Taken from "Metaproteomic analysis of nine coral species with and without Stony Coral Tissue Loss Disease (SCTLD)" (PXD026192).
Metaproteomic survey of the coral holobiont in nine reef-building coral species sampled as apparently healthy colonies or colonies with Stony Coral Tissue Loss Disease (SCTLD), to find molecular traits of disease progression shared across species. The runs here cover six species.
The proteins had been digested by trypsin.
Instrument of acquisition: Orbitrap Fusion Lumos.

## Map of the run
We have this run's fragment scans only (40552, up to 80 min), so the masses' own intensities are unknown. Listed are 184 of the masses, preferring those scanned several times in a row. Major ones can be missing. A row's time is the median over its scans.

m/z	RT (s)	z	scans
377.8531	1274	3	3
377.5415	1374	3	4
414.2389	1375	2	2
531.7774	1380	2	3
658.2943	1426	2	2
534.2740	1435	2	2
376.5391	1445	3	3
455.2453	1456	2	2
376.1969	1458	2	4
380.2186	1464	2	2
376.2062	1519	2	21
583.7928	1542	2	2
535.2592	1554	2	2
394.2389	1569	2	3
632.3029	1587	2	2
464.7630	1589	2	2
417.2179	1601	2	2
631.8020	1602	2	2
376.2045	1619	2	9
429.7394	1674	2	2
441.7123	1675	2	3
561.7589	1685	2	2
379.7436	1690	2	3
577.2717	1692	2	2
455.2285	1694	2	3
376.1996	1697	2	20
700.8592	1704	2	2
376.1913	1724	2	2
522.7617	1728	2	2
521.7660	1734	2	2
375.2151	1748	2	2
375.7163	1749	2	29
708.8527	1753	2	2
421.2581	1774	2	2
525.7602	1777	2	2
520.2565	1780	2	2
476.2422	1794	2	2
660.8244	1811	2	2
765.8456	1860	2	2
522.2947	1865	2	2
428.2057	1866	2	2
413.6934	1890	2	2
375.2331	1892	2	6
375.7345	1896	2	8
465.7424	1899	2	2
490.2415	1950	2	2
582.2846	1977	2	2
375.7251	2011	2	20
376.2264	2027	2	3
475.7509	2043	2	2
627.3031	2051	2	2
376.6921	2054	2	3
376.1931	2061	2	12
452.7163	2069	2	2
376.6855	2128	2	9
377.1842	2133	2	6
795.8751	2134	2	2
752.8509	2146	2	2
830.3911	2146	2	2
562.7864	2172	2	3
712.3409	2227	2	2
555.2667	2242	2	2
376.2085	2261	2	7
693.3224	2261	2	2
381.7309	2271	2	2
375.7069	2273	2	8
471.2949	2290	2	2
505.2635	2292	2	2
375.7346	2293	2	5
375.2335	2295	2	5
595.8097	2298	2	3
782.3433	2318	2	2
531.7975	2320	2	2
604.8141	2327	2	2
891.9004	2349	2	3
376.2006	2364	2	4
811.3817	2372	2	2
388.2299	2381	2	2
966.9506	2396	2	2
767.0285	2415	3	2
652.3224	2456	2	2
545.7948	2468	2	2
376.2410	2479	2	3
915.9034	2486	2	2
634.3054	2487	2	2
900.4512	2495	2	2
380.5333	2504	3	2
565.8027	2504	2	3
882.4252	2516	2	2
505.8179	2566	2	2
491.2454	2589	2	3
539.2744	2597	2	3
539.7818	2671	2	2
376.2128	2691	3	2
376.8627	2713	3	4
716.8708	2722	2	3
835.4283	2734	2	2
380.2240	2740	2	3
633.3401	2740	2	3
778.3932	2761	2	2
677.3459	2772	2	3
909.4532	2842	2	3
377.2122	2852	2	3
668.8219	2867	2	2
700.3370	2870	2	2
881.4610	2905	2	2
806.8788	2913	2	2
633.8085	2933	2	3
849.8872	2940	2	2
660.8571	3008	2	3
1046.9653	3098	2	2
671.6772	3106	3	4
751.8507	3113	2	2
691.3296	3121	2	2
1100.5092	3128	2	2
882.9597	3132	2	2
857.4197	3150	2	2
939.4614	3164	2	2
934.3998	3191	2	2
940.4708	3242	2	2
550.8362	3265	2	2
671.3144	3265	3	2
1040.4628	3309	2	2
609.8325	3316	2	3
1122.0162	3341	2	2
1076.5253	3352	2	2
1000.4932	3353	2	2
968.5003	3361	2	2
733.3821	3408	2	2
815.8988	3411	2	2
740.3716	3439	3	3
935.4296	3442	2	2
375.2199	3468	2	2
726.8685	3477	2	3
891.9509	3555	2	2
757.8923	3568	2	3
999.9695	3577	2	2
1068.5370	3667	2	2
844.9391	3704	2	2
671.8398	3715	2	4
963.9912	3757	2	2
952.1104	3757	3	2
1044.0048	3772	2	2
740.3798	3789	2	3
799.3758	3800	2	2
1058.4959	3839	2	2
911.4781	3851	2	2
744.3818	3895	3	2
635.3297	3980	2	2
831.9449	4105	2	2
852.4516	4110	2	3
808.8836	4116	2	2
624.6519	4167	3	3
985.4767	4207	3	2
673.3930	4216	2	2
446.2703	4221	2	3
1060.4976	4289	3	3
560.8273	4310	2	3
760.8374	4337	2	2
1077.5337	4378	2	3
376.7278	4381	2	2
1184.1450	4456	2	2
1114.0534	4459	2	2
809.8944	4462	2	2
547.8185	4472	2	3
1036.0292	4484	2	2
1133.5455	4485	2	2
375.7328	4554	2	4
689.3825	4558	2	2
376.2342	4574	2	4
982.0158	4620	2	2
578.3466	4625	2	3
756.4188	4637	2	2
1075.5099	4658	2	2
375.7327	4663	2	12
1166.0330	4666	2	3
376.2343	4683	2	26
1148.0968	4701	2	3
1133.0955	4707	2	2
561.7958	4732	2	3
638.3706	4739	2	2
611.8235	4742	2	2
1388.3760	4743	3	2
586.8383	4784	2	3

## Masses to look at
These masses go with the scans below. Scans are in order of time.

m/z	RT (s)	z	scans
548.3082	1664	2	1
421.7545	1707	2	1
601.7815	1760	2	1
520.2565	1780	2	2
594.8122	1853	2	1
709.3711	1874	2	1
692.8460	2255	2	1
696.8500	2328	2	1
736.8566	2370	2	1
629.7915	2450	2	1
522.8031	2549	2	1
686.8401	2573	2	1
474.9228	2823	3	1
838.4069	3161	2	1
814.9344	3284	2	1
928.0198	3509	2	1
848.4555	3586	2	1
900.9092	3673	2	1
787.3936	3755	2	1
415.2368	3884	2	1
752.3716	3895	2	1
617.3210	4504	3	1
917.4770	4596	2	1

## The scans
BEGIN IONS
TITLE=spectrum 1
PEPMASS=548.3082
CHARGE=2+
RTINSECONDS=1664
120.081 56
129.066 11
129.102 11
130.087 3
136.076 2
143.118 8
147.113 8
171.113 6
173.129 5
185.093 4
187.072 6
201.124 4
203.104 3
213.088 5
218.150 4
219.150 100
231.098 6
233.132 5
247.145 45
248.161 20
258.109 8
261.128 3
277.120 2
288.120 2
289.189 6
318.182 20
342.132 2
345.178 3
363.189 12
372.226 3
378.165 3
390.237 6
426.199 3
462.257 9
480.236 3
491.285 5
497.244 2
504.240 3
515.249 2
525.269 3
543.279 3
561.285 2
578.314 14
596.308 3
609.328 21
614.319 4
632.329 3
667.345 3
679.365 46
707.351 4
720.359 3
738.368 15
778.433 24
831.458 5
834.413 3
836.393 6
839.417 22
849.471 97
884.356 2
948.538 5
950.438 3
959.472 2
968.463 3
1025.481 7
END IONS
First choice: FVAVTSTTAAK, probability 0.99
Ions assigned: 147.113 -> y1, 218.150 -> y2, 289.189 -> y3, 390.237 -> y4, 491.285 -> y5, 578.314 -> y6, 679.365 -> y7, 778.433 -> y8, 849.471 -> y9, 948.538 -> y10, 247.145 -> b2, 318.182 -> b3, 129.102 -> y1-H2O, 130.087 -> y1-NH3, 201.124 -> y2-NH3, 372.226 -> y4-H2O, 561.285 -> y6-NH3, 831.458 -> y9-H2O, 219.150 -> a2, 143.118 -> internal-VA-CO, 171.113 -> internal-VA, 185.093 -> internal-TT-H2O, 203.104 -> internal-TT, 345.178 -> internal-TTAA, 120.081 -> immonium F

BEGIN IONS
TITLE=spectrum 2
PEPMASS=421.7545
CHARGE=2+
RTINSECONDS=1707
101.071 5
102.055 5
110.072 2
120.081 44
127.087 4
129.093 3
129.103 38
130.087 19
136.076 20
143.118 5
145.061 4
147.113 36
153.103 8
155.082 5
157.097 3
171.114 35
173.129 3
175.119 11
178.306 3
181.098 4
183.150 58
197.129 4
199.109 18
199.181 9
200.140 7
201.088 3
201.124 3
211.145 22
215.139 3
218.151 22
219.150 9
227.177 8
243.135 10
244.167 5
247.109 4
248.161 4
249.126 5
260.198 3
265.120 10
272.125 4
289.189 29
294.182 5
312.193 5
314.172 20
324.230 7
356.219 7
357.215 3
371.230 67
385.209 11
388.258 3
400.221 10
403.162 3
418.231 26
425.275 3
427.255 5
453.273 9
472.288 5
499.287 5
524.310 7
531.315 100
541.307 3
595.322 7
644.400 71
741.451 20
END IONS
First choice: TPILEAAK, probability 0.99
Ions assigned: 147.113 -> y1, 218.151 -> y2, 289.189 -> y3, 418.231 -> y4, 531.315 -> y5, 644.400 -> y6, 741.451 -> y7, 371.230 -> y7++, 199.109 -> b2, 312.193 -> b3, 425.275 -> b4, 129.103 -> y1-H2O, 130.087 -> y1-NH3, 200.140 -> y2-H2O, 201.124 -> y2-NH3, 400.221 -> y4-H2O, 181.098 -> b2-H2O, 294.182 -> b3-H2O, 171.114 -> a2, 183.150 -> internal-PI-CO, 199.181 -> internal-IL-CO, 201.088 -> internal-EA, 211.145 -> internal-PI, 215.139 -> internal-LE-CO, 227.177 -> internal-IL, 243.135 -> internal-LE, 272.125 -> internal-EAA, 314.172 -> internal-LEA, 324.230 -> internal-PIL, 356.219 -> internal-ILE, 385.209 -> internal-LEAA, 427.255 -> internal-ILEA, 453.273 -> internal-PILE, 524.310 -> internal-PILEA, 102.055 -> immonium E

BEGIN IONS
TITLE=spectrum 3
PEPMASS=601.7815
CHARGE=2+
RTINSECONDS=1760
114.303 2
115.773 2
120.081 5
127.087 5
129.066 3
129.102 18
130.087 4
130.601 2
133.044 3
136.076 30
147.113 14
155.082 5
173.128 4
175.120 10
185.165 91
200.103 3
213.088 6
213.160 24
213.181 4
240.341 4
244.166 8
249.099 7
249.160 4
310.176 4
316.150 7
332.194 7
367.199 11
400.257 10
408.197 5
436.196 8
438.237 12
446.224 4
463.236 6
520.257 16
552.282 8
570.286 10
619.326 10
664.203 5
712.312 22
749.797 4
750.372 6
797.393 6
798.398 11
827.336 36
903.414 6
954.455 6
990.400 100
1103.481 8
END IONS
First choice: VIYDC[Carbamidomethyl]NAGYK, probability 0.99
Ions assigned: 147.113 -> y1, 310.176 -> y2, 367.199 -> y3, 438.237 -> y4, 552.282 -> y5, 712.312 -> y6, 827.336 -> y7, 990.400 -> y8, 1103.481 -> y9, 213.160 -> b2, 129.102 -> y1-H2O, 130.087 -> y1-NH3, 185.165 -> a2, 129.066 -> internal-AG, 133.044 -> immonium C(cam), 136.076 -> immonium Y

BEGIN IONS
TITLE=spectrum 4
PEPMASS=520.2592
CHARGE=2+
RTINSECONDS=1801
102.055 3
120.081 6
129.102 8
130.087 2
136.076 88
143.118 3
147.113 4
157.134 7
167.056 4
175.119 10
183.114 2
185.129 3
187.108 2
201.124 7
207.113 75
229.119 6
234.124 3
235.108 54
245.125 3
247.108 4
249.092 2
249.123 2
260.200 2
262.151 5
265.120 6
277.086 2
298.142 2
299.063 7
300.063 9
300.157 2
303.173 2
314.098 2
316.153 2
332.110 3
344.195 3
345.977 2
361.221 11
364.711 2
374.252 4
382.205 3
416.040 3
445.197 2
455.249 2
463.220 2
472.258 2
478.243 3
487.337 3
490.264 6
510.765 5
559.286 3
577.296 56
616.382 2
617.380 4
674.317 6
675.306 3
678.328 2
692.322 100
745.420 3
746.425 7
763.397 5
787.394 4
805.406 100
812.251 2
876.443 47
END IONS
First choice: YAIDSEVSR, probability 0.99
Ions assigned: 175.119 -> y1, 262.151 -> y2, 361.221 -> y3, 490.264 -> y4, 577.296 -> y5, 692.322 -> y6, 805.406 -> y7, 876.443 -> y8, 235.108 -> b2, 463.220 -> b4, 245.125 -> y2-NH3, 344.195 -> y3-NH3, 472.258 -> y4-H2O, 559.286 -> y5-H2O, 674.317 -> y6-H2O, 787.394 -> y7-H2O, 207.113 -> a2, 157.134 -> internal-AI-CO, 185.129 -> internal-AI, 187.108 -> internal-VS, 201.124 -> internal-ID-CO, 229.119 -> internal-ID, 298.142 -> internal-IDS-H2O, 300.157 -> internal-AID, 314.098 -> internal-DSE-H2O, 316.153 -> internal-IDS, 332.110 -> internal-DSE, 445.197 -> internal-IDSE, 102.055 -> immonium E, 136.076 -> immonium Y

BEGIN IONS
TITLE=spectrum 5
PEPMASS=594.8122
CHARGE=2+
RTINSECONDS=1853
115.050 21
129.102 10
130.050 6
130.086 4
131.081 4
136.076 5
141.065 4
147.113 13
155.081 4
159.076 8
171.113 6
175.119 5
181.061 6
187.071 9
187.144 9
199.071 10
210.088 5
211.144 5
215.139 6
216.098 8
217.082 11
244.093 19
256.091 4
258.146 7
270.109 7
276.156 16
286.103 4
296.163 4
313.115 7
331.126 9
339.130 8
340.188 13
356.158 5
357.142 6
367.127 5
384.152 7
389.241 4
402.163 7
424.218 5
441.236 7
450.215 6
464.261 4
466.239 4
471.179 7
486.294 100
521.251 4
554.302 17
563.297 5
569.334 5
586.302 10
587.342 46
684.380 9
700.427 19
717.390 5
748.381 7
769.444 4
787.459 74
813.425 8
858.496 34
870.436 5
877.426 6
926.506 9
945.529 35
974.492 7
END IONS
First choice: GGESASITPLEK, probability 0.99
Ions assigned: 147.113 -> y1, 276.156 -> y2, 389.241 -> y3, 486.294 -> y4, 587.342 -> y5, 700.427 -> y6, 787.459 -> y7, 858.496 -> y8, 945.529 -> y9, 115.050 -> b2, 244.093 -> b3, 331.126 -> b4, 402.163 -> b5, 129.102 -> y1-H2O, 130.086 -> y1-NH3, 258.146 -> y2-H2O, 569.334 -> y5-H2O, 769.444 -> y7-H2O, 464.261 -> y9-H2O++, 313.115 -> b4-H2O, 384.152 -> b5-H2O, 216.098 -> a3, 586.302 -> precursor-NH3++, 131.081 -> internal-SA-CO, 141.065 -> internal-SA-H2O, 159.076 -> internal-SA, 187.071 -> internal-GE, 187.144 -> internal-IT-CO, 199.071 -> internal-ES-H2O, 211.144 -> internal-PL, 215.139 -> internal-IT, 217.082 -> internal-ES, 340.188 -> internal-PLE, 441.236 -> internal-TPLE

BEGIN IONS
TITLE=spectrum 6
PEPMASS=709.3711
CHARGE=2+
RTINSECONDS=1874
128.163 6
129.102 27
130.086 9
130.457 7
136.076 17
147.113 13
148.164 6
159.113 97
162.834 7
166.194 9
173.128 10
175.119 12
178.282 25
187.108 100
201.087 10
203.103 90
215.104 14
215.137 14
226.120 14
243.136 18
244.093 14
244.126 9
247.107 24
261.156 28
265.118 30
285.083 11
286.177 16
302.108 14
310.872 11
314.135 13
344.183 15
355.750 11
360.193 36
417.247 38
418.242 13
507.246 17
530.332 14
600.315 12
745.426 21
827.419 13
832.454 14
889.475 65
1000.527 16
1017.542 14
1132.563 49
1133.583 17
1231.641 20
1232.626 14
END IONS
First choice: SVVDQGSTNLGVNK, probability 0.99
Ions assigned: 147.113 -> y1, 261.156 -> y2, 417.247 -> y4, 530.332 -> y5, 745.426 -> y7, 832.454 -> y8, 889.475 -> y9, 1017.542 -> y10, 1132.563 -> y11, 1231.641 -> y12, 187.108 -> b2, 286.177 -> b3, 129.102 -> y1-H2O, 130.086 -> y1-NH3, 244.126 -> y2-NH3, 159.113 -> a2, 215.104 -> internal-VD, 244.093 -> internal-DQ

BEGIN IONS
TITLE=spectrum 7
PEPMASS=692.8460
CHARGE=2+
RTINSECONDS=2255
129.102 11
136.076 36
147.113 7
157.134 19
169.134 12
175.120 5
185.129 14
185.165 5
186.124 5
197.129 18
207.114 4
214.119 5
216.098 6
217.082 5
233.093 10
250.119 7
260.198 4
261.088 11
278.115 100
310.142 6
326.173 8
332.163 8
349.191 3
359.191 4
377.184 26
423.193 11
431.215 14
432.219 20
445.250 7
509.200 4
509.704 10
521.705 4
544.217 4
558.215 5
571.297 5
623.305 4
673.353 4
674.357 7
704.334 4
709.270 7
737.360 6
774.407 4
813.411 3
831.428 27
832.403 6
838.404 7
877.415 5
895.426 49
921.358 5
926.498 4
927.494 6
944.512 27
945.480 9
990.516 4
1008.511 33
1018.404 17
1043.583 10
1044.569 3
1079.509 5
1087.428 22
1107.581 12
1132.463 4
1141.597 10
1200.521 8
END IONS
First choice: YNVLGTNSIM[Oxidation]EK, probability 0.99
Ions assigned: 147.113 -> y1, 423.193 -> y3, 623.305 -> y5, 737.360 -> y6, 838.404 -> y7, 895.426 -> y8, 1008.511 -> y9, 1107.581 -> y10, 278.115 -> b2, 377.184 -> b3, 129.102 -> y1-H2O, 673.353 -> y6-CH4SO, 774.407 -> y7-CH4SO, 831.428 -> y8-CH4SO, 877.415 -> y8-H2O, 944.512 -> y9-CH4SO, 1043.583 -> y10-CH4SO, 261.088 -> b2-NH3, 945.480 -> b9-NH3, 250.119 -> a2, 349.191 -> a3, 186.124 -> internal-NV-CO, 214.119 -> internal-NV, 216.098 -> internal-TN, 136.076 -> immonium Y

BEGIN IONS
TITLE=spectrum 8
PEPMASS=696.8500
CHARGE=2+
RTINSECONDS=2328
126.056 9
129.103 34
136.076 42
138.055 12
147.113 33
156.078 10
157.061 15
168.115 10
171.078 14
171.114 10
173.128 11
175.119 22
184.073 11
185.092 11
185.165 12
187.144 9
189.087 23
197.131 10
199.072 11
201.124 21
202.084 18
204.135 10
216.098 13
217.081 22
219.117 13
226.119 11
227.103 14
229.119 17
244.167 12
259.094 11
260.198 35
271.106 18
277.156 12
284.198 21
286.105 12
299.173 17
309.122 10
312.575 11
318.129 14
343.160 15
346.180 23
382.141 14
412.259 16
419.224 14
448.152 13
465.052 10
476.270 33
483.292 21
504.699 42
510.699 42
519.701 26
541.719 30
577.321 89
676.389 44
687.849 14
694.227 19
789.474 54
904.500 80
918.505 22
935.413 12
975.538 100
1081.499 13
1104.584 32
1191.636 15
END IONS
First choice: GGSSEADLVTTDLK, probability 0.99
Ions assigned: 147.113 -> y1, 260.198 -> y2, 476.270 -> y4, 577.321 -> y5, 676.389 -> y6, 789.474 -> y7, 904.500 -> y8, 975.538 -> y9, 1104.584 -> y10, 202.084 -> b3, 129.103 -> y1-H2O, 184.073 -> b3-H2O, 271.106 -> b4-H2O, 687.849 -> precursor-H2O++, 318.129 -> internal-TTD

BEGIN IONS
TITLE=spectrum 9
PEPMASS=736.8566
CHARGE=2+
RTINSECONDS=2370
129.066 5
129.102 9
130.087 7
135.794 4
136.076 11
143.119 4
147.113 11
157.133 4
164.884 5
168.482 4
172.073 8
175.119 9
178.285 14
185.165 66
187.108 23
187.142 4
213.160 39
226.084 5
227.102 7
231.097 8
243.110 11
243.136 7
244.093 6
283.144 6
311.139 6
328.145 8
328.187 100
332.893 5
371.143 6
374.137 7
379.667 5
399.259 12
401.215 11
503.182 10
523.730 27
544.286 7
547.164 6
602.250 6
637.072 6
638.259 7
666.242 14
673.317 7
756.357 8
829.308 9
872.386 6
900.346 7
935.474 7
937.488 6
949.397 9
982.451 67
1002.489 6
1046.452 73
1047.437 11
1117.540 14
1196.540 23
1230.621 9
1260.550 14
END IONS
First choice: LVDVPEM[Oxidation]EYYAK, probability 0.99
Ions assigned: 147.113 -> y1, 673.317 -> y5, 949.397 -> y7, 1046.452 -> y8, 523.730 -> y8++, 1260.550 -> y10, 213.160 -> b2, 328.187 -> b3, 129.102 -> y1-H2O, 130.087 -> y1-NH3, 756.357 -> y6-CH4SO, 982.451 -> y8-CH4SO, 185.165 -> a2, 227.102 -> internal-PE, 374.137 -> internal-PEM[Oxidation], 503.182 -> internal-PEM[Oxidation]E, 666.242 -> internal-PEM[Oxidation]EY, 829.308 -> internal-PEM[Oxidation]EYY, 136.076 -> immonium Y

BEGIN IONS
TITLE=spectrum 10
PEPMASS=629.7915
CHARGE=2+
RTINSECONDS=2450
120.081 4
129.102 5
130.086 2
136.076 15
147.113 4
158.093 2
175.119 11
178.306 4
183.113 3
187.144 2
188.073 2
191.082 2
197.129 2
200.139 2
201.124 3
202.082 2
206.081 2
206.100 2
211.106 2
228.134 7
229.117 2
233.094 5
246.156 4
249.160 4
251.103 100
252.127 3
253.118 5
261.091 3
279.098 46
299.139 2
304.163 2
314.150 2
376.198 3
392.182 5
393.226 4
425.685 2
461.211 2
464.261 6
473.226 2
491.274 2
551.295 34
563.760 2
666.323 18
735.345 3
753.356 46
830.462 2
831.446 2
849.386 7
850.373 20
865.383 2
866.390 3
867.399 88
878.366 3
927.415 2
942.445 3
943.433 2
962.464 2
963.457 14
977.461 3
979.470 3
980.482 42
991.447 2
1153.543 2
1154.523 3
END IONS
First choice: DYLNSDSAFAR, probability 0.99
Ions assigned: 175.119 -> y1, 246.156 -> y2, 393.226 -> y3, 464.261 -> y4, 551.295 -> y5, 666.323 -> y6, 753.356 -> y7, 867.399 -> y8, 980.482 -> y9, 279.098 -> b2, 392.182 -> b3, 158.093 -> y1-NH3, 376.198 -> y3-NH3, 735.345 -> y7-H2O, 849.386 -> y8-H2O, 850.373 -> y8-NH3, 425.685 -> y8-NH3++, 962.464 -> y9-H2O, 963.457 -> y9-NH3, 563.760 -> y10-NH3++, 261.091 -> b2-H2O, 251.103 -> a2, 200.139 -> internal-LN-CO, 202.082 -> internal-NS, 228.134 -> internal-LN, 120.081 -> immonium F, 136.076 -> immonium Y

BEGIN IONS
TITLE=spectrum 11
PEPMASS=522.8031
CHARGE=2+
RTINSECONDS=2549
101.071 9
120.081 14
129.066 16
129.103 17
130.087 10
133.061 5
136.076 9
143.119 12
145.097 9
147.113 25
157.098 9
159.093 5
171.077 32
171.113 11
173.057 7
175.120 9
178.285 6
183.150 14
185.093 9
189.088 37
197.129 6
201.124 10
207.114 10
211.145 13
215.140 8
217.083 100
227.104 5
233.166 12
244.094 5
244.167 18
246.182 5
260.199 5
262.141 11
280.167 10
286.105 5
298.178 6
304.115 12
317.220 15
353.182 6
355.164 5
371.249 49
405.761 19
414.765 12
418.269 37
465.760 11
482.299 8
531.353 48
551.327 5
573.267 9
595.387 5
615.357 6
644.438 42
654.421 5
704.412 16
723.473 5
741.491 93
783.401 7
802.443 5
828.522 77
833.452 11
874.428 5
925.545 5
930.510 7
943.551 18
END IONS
First choice: TDSPLLTGLK, probability 0.99
Ions assigned: 147.113 -> y1, 260.199 -> y2, 317.220 -> y3, 418.269 -> y4, 531.353 -> y5, 644.438 -> y6, 741.491 -> y7, 371.249 -> y7++, 828.522 -> y8, 414.765 -> y8++, 943.551 -> y9, 217.083 -> b2, 304.115 -> b3, 129.103 -> y1-H2O, 130.087 -> y1-NH3, 405.761 -> y8-H2O++, 925.545 -> y9-H2O, 286.105 -> b3-H2O, 189.088 -> a2, 143.119 -> internal-GL-CO, 157.098 -> internal-SP-CO, 171.113 -> internal-GL, 183.150 -> internal-PL-CO, 185.093 -> internal-SP, 197.129 -> internal-LT-H2O, 211.145 -> internal-PL, 215.140 -> internal-LT, 280.167 -> internal-SPL-H2O, 298.178 -> internal-SPL, 482.299 -> internal-PLLTG, 595.387 -> internal-PLLTGL

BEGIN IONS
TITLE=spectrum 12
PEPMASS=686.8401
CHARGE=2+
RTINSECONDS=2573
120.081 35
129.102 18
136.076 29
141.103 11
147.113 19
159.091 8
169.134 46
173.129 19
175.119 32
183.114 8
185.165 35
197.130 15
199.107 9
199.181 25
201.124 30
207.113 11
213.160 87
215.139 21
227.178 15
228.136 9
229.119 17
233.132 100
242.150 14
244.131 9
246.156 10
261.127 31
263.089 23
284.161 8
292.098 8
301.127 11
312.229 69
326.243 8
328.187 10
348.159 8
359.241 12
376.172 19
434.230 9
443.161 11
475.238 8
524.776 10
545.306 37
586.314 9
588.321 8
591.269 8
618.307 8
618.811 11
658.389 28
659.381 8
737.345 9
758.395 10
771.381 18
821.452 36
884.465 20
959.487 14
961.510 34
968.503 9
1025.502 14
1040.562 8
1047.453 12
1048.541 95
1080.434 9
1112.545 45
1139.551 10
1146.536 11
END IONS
First choice: M[Oxidation]ISGM[Oxidation]YLGELAR, probability 0.99
Ions assigned: 175.119 -> y1, 246.156 -> y2, 359.241 -> y3, 545.306 -> y5, 658.389 -> y6, 821.452 -> y7, 1025.502 -> y9, 1112.545 -> y10, 261.127 -> b2, 348.159 -> b3, 961.510 -> y9-CH4SO, 1048.541 -> y10-CH4SO, 197.130 -> b2-CH4SO, 284.161 -> b3-CH4SO, 233.132 -> a2, 292.098 -> internal-SGM[Oxidation], 136.076 -> immonium Y

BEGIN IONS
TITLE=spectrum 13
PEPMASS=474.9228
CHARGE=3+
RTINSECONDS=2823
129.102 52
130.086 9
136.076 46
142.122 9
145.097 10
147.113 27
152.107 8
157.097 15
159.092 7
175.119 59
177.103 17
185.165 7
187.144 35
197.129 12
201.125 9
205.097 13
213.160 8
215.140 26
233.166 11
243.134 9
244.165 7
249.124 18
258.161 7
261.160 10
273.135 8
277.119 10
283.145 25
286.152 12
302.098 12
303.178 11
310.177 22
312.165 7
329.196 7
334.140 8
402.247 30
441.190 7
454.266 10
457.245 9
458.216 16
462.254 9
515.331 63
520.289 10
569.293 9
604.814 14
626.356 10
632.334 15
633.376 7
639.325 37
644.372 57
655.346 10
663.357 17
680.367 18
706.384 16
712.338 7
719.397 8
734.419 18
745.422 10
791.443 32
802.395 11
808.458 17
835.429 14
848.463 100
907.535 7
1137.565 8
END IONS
First choice: LTADDVKEQIYK, probability 0.99
Ions assigned: 147.113 -> y1, 310.177 -> y2, 680.367 -> y5, 808.458 -> y6, 907.535 -> y7, 454.266 -> y7++, 1137.565 -> y9, 569.293 -> y9++, 604.814 -> y10++, 655.346 -> y11++, 215.140 -> b2, 129.102 -> y1-H2O, 130.086 -> y1-NH3, 791.443 -> y6-NH3, 197.129 -> b2-H2O, 187.144 -> a2, 302.098 -> internal-ADD, 136.076 -> immonium Y

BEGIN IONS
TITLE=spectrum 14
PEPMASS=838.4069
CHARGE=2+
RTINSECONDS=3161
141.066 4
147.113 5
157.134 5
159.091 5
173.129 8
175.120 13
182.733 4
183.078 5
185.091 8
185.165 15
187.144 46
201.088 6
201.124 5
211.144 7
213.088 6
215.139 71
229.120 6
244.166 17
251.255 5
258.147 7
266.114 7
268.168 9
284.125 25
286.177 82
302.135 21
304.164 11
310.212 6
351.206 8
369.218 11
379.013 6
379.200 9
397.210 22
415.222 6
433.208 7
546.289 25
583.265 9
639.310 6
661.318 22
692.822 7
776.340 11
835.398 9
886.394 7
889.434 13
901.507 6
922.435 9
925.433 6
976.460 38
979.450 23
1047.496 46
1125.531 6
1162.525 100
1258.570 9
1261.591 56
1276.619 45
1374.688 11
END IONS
First choice: EATLVDASLDDIEER, probability 0.99
Ions assigned: 175.120 -> y1, 304.164 -> y2, 433.208 -> y3, 546.289 -> y4, 661.318 -> y5, 776.340 -> y6, 889.434 -> y7, 976.460 -> y8, 1047.496 -> y9, 1162.525 -> y10, 1261.591 -> y11, 1374.688 -> y12, 201.088 -> b2, 302.135 -> b3, 415.222 -> b4, 183.078 -> b2-H2O, 284.125 -> b3-H2O, 397.210 -> b4-H2O, 173.129 -> internal-SL-CO, 187.144 -> internal-TL-CO, 201.124 -> internal-SL, 215.139 -> internal-TL, 229.120 -> internal-LD, 268.168 -> internal-ATL-H2O, 286.177 -> internal-ATL

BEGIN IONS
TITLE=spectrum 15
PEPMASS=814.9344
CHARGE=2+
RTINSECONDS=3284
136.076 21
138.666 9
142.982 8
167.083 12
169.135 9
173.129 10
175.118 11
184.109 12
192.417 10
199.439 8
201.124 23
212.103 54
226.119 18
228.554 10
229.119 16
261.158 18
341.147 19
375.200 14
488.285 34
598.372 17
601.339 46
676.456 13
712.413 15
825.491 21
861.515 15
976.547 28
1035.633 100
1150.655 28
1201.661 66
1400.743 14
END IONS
First choice: VESYDPILNPVLNR, probability 0.99
Ions assigned: 175.118 -> y1, 598.372 -> y5, 712.413 -> y6, 825.491 -> y7, 1035.633 -> y9, 1150.655 -> y10, 1400.743 -> y12, 229.119 -> b2, 201.124 -> a2, 136.076 -> immonium Y

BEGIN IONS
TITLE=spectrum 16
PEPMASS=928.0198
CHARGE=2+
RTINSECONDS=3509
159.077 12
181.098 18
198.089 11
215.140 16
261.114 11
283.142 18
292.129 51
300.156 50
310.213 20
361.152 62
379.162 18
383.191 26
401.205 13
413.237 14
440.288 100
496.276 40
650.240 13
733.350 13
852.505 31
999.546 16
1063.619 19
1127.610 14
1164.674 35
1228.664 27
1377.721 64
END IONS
First choice: DAILTITGAM[Oxidation]PTLTPPVK, probability 0.90
Ions assigned: 440.288 -> y4, 852.505 -> y8, 999.546 -> y9, 1127.610 -> y11, 1228.664 -> y12, 300.156 -> b3, 413.237 -> b4, 1063.619 -> y11-CH4SO, 496.276 -> b5-H2O, 159.077 -> a2, 215.140 -> internal-LT

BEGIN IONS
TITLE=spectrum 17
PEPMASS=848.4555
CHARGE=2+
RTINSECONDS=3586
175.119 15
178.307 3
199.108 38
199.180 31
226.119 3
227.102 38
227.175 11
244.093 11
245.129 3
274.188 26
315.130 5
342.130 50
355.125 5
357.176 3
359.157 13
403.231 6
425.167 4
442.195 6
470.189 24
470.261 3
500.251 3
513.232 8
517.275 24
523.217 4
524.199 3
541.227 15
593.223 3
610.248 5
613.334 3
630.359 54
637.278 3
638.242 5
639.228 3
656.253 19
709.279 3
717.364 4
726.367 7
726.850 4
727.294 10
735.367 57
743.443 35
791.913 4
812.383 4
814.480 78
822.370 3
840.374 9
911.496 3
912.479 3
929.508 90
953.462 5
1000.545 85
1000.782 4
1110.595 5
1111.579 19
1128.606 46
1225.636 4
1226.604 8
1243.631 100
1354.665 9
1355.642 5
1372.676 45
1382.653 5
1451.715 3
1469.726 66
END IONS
First choice: LLPEDQANAILDEVR, probability 0.99
Ions assigned: 175.119 -> y1, 274.188 -> y2, 403.231 -> y3, 929.508 -> y8, 1000.545 -> y9, 1128.606 -> y10, 1243.631 -> y11, 1372.676 -> y12, 1469.726 -> y13, 735.367 -> y13++, 791.913 -> y14++, 227.175 -> b2, 500.251 -> y4-H2O, 613.334 -> y5-H2O, 911.496 -> y8-H2O, 912.479 -> y8-NH3, 1110.595 -> y10-H2O, 1111.579 -> y10-NH3, 1226.604 -> y11-NH3, 1354.665 -> y12-H2O, 1355.642 -> y12-NH3, 1451.715 -> y13-H2O, 726.367 -> y13-H2O++, 726.850 -> y13-NH3++, 199.180 -> a2, 199.108 -> internal-PE-CO, 227.102 -> internal-PE, 244.093 -> internal-DQ, 315.130 -> internal-DQA, 342.130 -> internal-PED, 470.189 -> internal-PEDQ, 541.227 -> internal-PEDQA

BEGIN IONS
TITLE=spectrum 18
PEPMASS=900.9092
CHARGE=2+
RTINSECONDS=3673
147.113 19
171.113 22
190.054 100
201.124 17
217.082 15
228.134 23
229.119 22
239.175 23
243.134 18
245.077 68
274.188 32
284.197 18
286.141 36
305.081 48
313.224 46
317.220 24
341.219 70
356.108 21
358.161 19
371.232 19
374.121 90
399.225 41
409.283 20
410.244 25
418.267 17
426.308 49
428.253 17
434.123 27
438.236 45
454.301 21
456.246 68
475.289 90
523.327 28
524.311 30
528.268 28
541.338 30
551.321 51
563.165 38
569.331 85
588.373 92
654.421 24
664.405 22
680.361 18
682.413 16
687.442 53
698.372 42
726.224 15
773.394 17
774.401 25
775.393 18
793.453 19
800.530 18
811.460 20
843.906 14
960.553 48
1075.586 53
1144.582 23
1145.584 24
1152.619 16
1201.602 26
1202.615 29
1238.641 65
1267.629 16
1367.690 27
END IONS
First choice: [Acetyl]-M[Oxidation]DEEYDC[Carbamidomethyl]IVLGTGLK, probability 0.99
Ions assigned: 147.113 -> y1, 317.220 -> y3, 418.267 -> y4, 475.289 -> y5, 588.373 -> y6, 687.442 -> y7, 800.530 -> y8, 960.553 -> y9, 1075.586 -> y10, 1238.641 -> y11, 1367.690 -> y12, 190.054 -> b1, 305.081 -> b2, 434.123 -> b3, 563.165 -> b4, 726.224 -> b5, 356.108 -> internal-DEE-H2O, 371.232 -> internal-VLGT, 374.121 -> internal-DEE

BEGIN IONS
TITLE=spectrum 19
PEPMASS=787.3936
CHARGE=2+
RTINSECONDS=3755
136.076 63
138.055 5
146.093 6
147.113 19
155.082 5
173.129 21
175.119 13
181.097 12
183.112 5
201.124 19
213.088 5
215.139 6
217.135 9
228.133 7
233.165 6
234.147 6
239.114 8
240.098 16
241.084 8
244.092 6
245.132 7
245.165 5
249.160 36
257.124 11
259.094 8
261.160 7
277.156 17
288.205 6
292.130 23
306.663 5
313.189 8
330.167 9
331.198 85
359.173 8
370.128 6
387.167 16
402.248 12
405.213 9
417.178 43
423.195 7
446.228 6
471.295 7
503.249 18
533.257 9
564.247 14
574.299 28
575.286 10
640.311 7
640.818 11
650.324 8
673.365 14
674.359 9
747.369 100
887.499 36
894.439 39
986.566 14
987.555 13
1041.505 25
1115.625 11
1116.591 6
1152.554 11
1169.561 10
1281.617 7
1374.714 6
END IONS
First choice: IYQQFFPFGDPSK, probability 0.99
Ions assigned: 147.113 -> y1, 234.147 -> y2, 331.198 -> y3, 446.228 -> y4, 503.249 -> y5, 650.324 -> y6, 747.369 -> y7, 894.439 -> y8, 1041.505 -> y9, 1169.561 -> y10, 277.156 -> b2, 405.213 -> b3, 313.189 -> y3-H2O, 1152.554 -> y10-NH3, 640.311 -> y11-H2O++, 249.160 -> a2, 213.088 -> internal-DP, 217.135 -> internal-FP-CO, 245.132 -> internal-FP, 257.124 -> internal-QQ, 292.130 -> internal-YQ, 417.178 -> internal-PFGD, 136.076 -> immonium Y, 640.818 -> y11-H2O++ M+1

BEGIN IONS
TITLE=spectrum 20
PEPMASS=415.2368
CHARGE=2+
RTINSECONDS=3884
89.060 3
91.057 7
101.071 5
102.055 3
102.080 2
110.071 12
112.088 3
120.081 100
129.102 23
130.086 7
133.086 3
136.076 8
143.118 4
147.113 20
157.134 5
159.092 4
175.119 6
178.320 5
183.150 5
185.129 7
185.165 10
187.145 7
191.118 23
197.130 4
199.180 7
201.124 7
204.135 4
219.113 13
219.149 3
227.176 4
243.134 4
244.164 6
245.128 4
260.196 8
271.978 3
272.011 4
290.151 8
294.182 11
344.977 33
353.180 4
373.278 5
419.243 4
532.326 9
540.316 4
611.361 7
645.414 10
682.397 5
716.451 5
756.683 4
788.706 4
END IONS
First choice: FAAFVFK, probability 0.95
Ions assigned: 147.113 -> y1, 294.182 -> y2, 540.316 -> y4, 611.361 -> y5, 682.397 -> y6, 219.113 -> b2, 290.151 -> b3, 129.102 -> y1-H2O, 130.086 -> y1-NH3, 191.118 -> a2, 120.081 -> immonium F

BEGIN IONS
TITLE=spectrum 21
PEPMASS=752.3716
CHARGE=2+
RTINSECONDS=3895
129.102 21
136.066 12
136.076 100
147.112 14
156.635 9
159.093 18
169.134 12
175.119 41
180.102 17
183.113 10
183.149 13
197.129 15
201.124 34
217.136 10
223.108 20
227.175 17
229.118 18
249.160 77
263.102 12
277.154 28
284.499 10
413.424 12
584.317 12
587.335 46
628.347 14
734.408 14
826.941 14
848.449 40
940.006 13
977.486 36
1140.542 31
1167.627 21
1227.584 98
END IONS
First choice: YLSYENFPVLCR, probability 0.99
Ions assigned: 175.119 -> y1, 587.335 -> y5, 734.408 -> y6, 848.449 -> y7, 977.486 -> y8, 1140.542 -> y9, 1227.584 -> y10, 277.154 -> b2, 249.160 -> a2, 169.134 -> internal-PV-CO, 183.113 -> internal-LS-H2O, 197.129 -> internal-PV, 201.124 -> internal-LS, 136.076 -> immonium Y

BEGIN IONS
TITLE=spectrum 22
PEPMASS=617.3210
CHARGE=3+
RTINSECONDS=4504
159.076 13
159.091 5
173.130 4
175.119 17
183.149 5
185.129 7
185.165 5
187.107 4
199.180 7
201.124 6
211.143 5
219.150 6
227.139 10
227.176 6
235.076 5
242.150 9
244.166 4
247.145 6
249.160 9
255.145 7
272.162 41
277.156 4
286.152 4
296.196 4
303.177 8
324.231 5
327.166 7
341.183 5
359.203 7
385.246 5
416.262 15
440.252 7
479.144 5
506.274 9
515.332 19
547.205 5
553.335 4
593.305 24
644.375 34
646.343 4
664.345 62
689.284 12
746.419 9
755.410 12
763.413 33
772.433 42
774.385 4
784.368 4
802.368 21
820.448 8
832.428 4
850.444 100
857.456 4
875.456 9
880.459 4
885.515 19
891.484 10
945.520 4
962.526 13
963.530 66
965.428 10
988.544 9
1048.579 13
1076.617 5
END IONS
First choice: SM[Oxidation]DEPLLYLQQ[Deamidated]VLQR, probability 0.99
Ions assigned: 175.119 -> y1, 303.177 -> y2, 416.262 -> y3, 515.332 -> y4, 644.375 -> y5, 772.433 -> y6, 885.515 -> y7, 1048.579 -> y8, 235.076 -> b2, 479.144 -> b4, 689.284 -> b6, 802.368 -> b7, 965.428 -> b8, 286.152 -> y2-NH3, 755.410 -> y6-NH3, 324.231 -> internal-PLL

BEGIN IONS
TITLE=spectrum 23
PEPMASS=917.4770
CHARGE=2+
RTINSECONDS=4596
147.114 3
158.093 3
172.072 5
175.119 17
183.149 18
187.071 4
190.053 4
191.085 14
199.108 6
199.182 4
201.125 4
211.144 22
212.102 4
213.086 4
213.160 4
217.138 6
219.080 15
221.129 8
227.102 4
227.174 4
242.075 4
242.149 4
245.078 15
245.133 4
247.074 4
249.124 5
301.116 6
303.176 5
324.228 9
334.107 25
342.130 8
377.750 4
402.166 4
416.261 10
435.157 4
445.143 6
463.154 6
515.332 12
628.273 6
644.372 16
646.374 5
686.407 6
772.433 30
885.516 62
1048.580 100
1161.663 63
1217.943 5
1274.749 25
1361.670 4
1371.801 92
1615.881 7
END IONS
Compared with scan 22, the neutral mass is about 16.00 Da lighter. Shared peaks include that scan's y1, y2, y3, y4, y5, y6, y7 and y8. Shifted by that mass: that scan's b2 to 219.080, b4 to 463.154.
First choice: SMDEPLLYLQQ[Deamidated]VLQR, probability 0.98
Ions assigned: 175.119 -> y1, 303.176 -> y2, 416.261 -> y3, 515.332 -> y4, 644.372 -> y5, 772.433 -> y6, 885.516 -> y7, 1048.580 -> y8, 1161.663 -> y9, 1274.749 -> y10, 1371.801 -> y11, 686.407 -> y11++, 1615.881 -> y13, 219.080 -> b2, 334.107 -> b3, 463.154 -> b4, 158.093 -> y1-NH3, 445.143 -> b4-H2O, 191.085 -> a2, 435.157 -> a4, 183.149 -> internal-PL-CO, 199.108 -> internal-EP-CO, 199.182 -> internal-LL-CO, 211.144 -> internal-PL, 213.160 -> internal-VL, 227.102 -> internal-EP, 227.174 -> internal-LL, 242.149 -> internal-LQ, 245.078 -> internal-DE, 247.074 -> internal-MD, 324.228 -> internal-PLL, 342.130 -> internal-DEP

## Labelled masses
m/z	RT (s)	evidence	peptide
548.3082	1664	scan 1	FVAVTSTTAAK
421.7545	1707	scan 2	TPILEAAK
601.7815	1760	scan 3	VIYDC[Carbamidomethyl]NAGYK
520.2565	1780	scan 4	YAIDSEVSR
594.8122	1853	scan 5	GGESASITPLEK
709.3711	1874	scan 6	SVVDQGSTNLGVNK
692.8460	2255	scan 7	YNVLGTNSIM[Oxidation]EK
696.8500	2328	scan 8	GGSSEADLVTTDLK
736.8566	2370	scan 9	LVDVPEM[Oxidation]EYYAK
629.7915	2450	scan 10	DYLNSDSAFAR
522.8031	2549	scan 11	TDSPLLTGLK
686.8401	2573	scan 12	M[Oxidation]ISGM[Oxidation]YLGELAR
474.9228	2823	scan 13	LTADDVKEQIYK
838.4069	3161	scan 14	EATLVDASLDDIEER
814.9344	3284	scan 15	VESYDPILNPVLNR
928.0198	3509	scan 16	DAILTITGAM[Oxidation]PTLTPPVK
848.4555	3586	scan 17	LLPEDQANAILDEVR
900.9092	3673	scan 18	[Acetyl]-M[Oxidation]DEEYDC[Carbamidomethyl]IVLGTGLK
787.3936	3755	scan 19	IYQQFFPFGDPSK
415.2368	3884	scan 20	FAAFVFK
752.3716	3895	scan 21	YLSYENFPVLCR
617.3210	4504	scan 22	SM[Oxidation]DEPLLYLQQ[Deamidated]VLQR
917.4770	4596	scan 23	SMDEPLLYLQQ[Deamidated]VLQR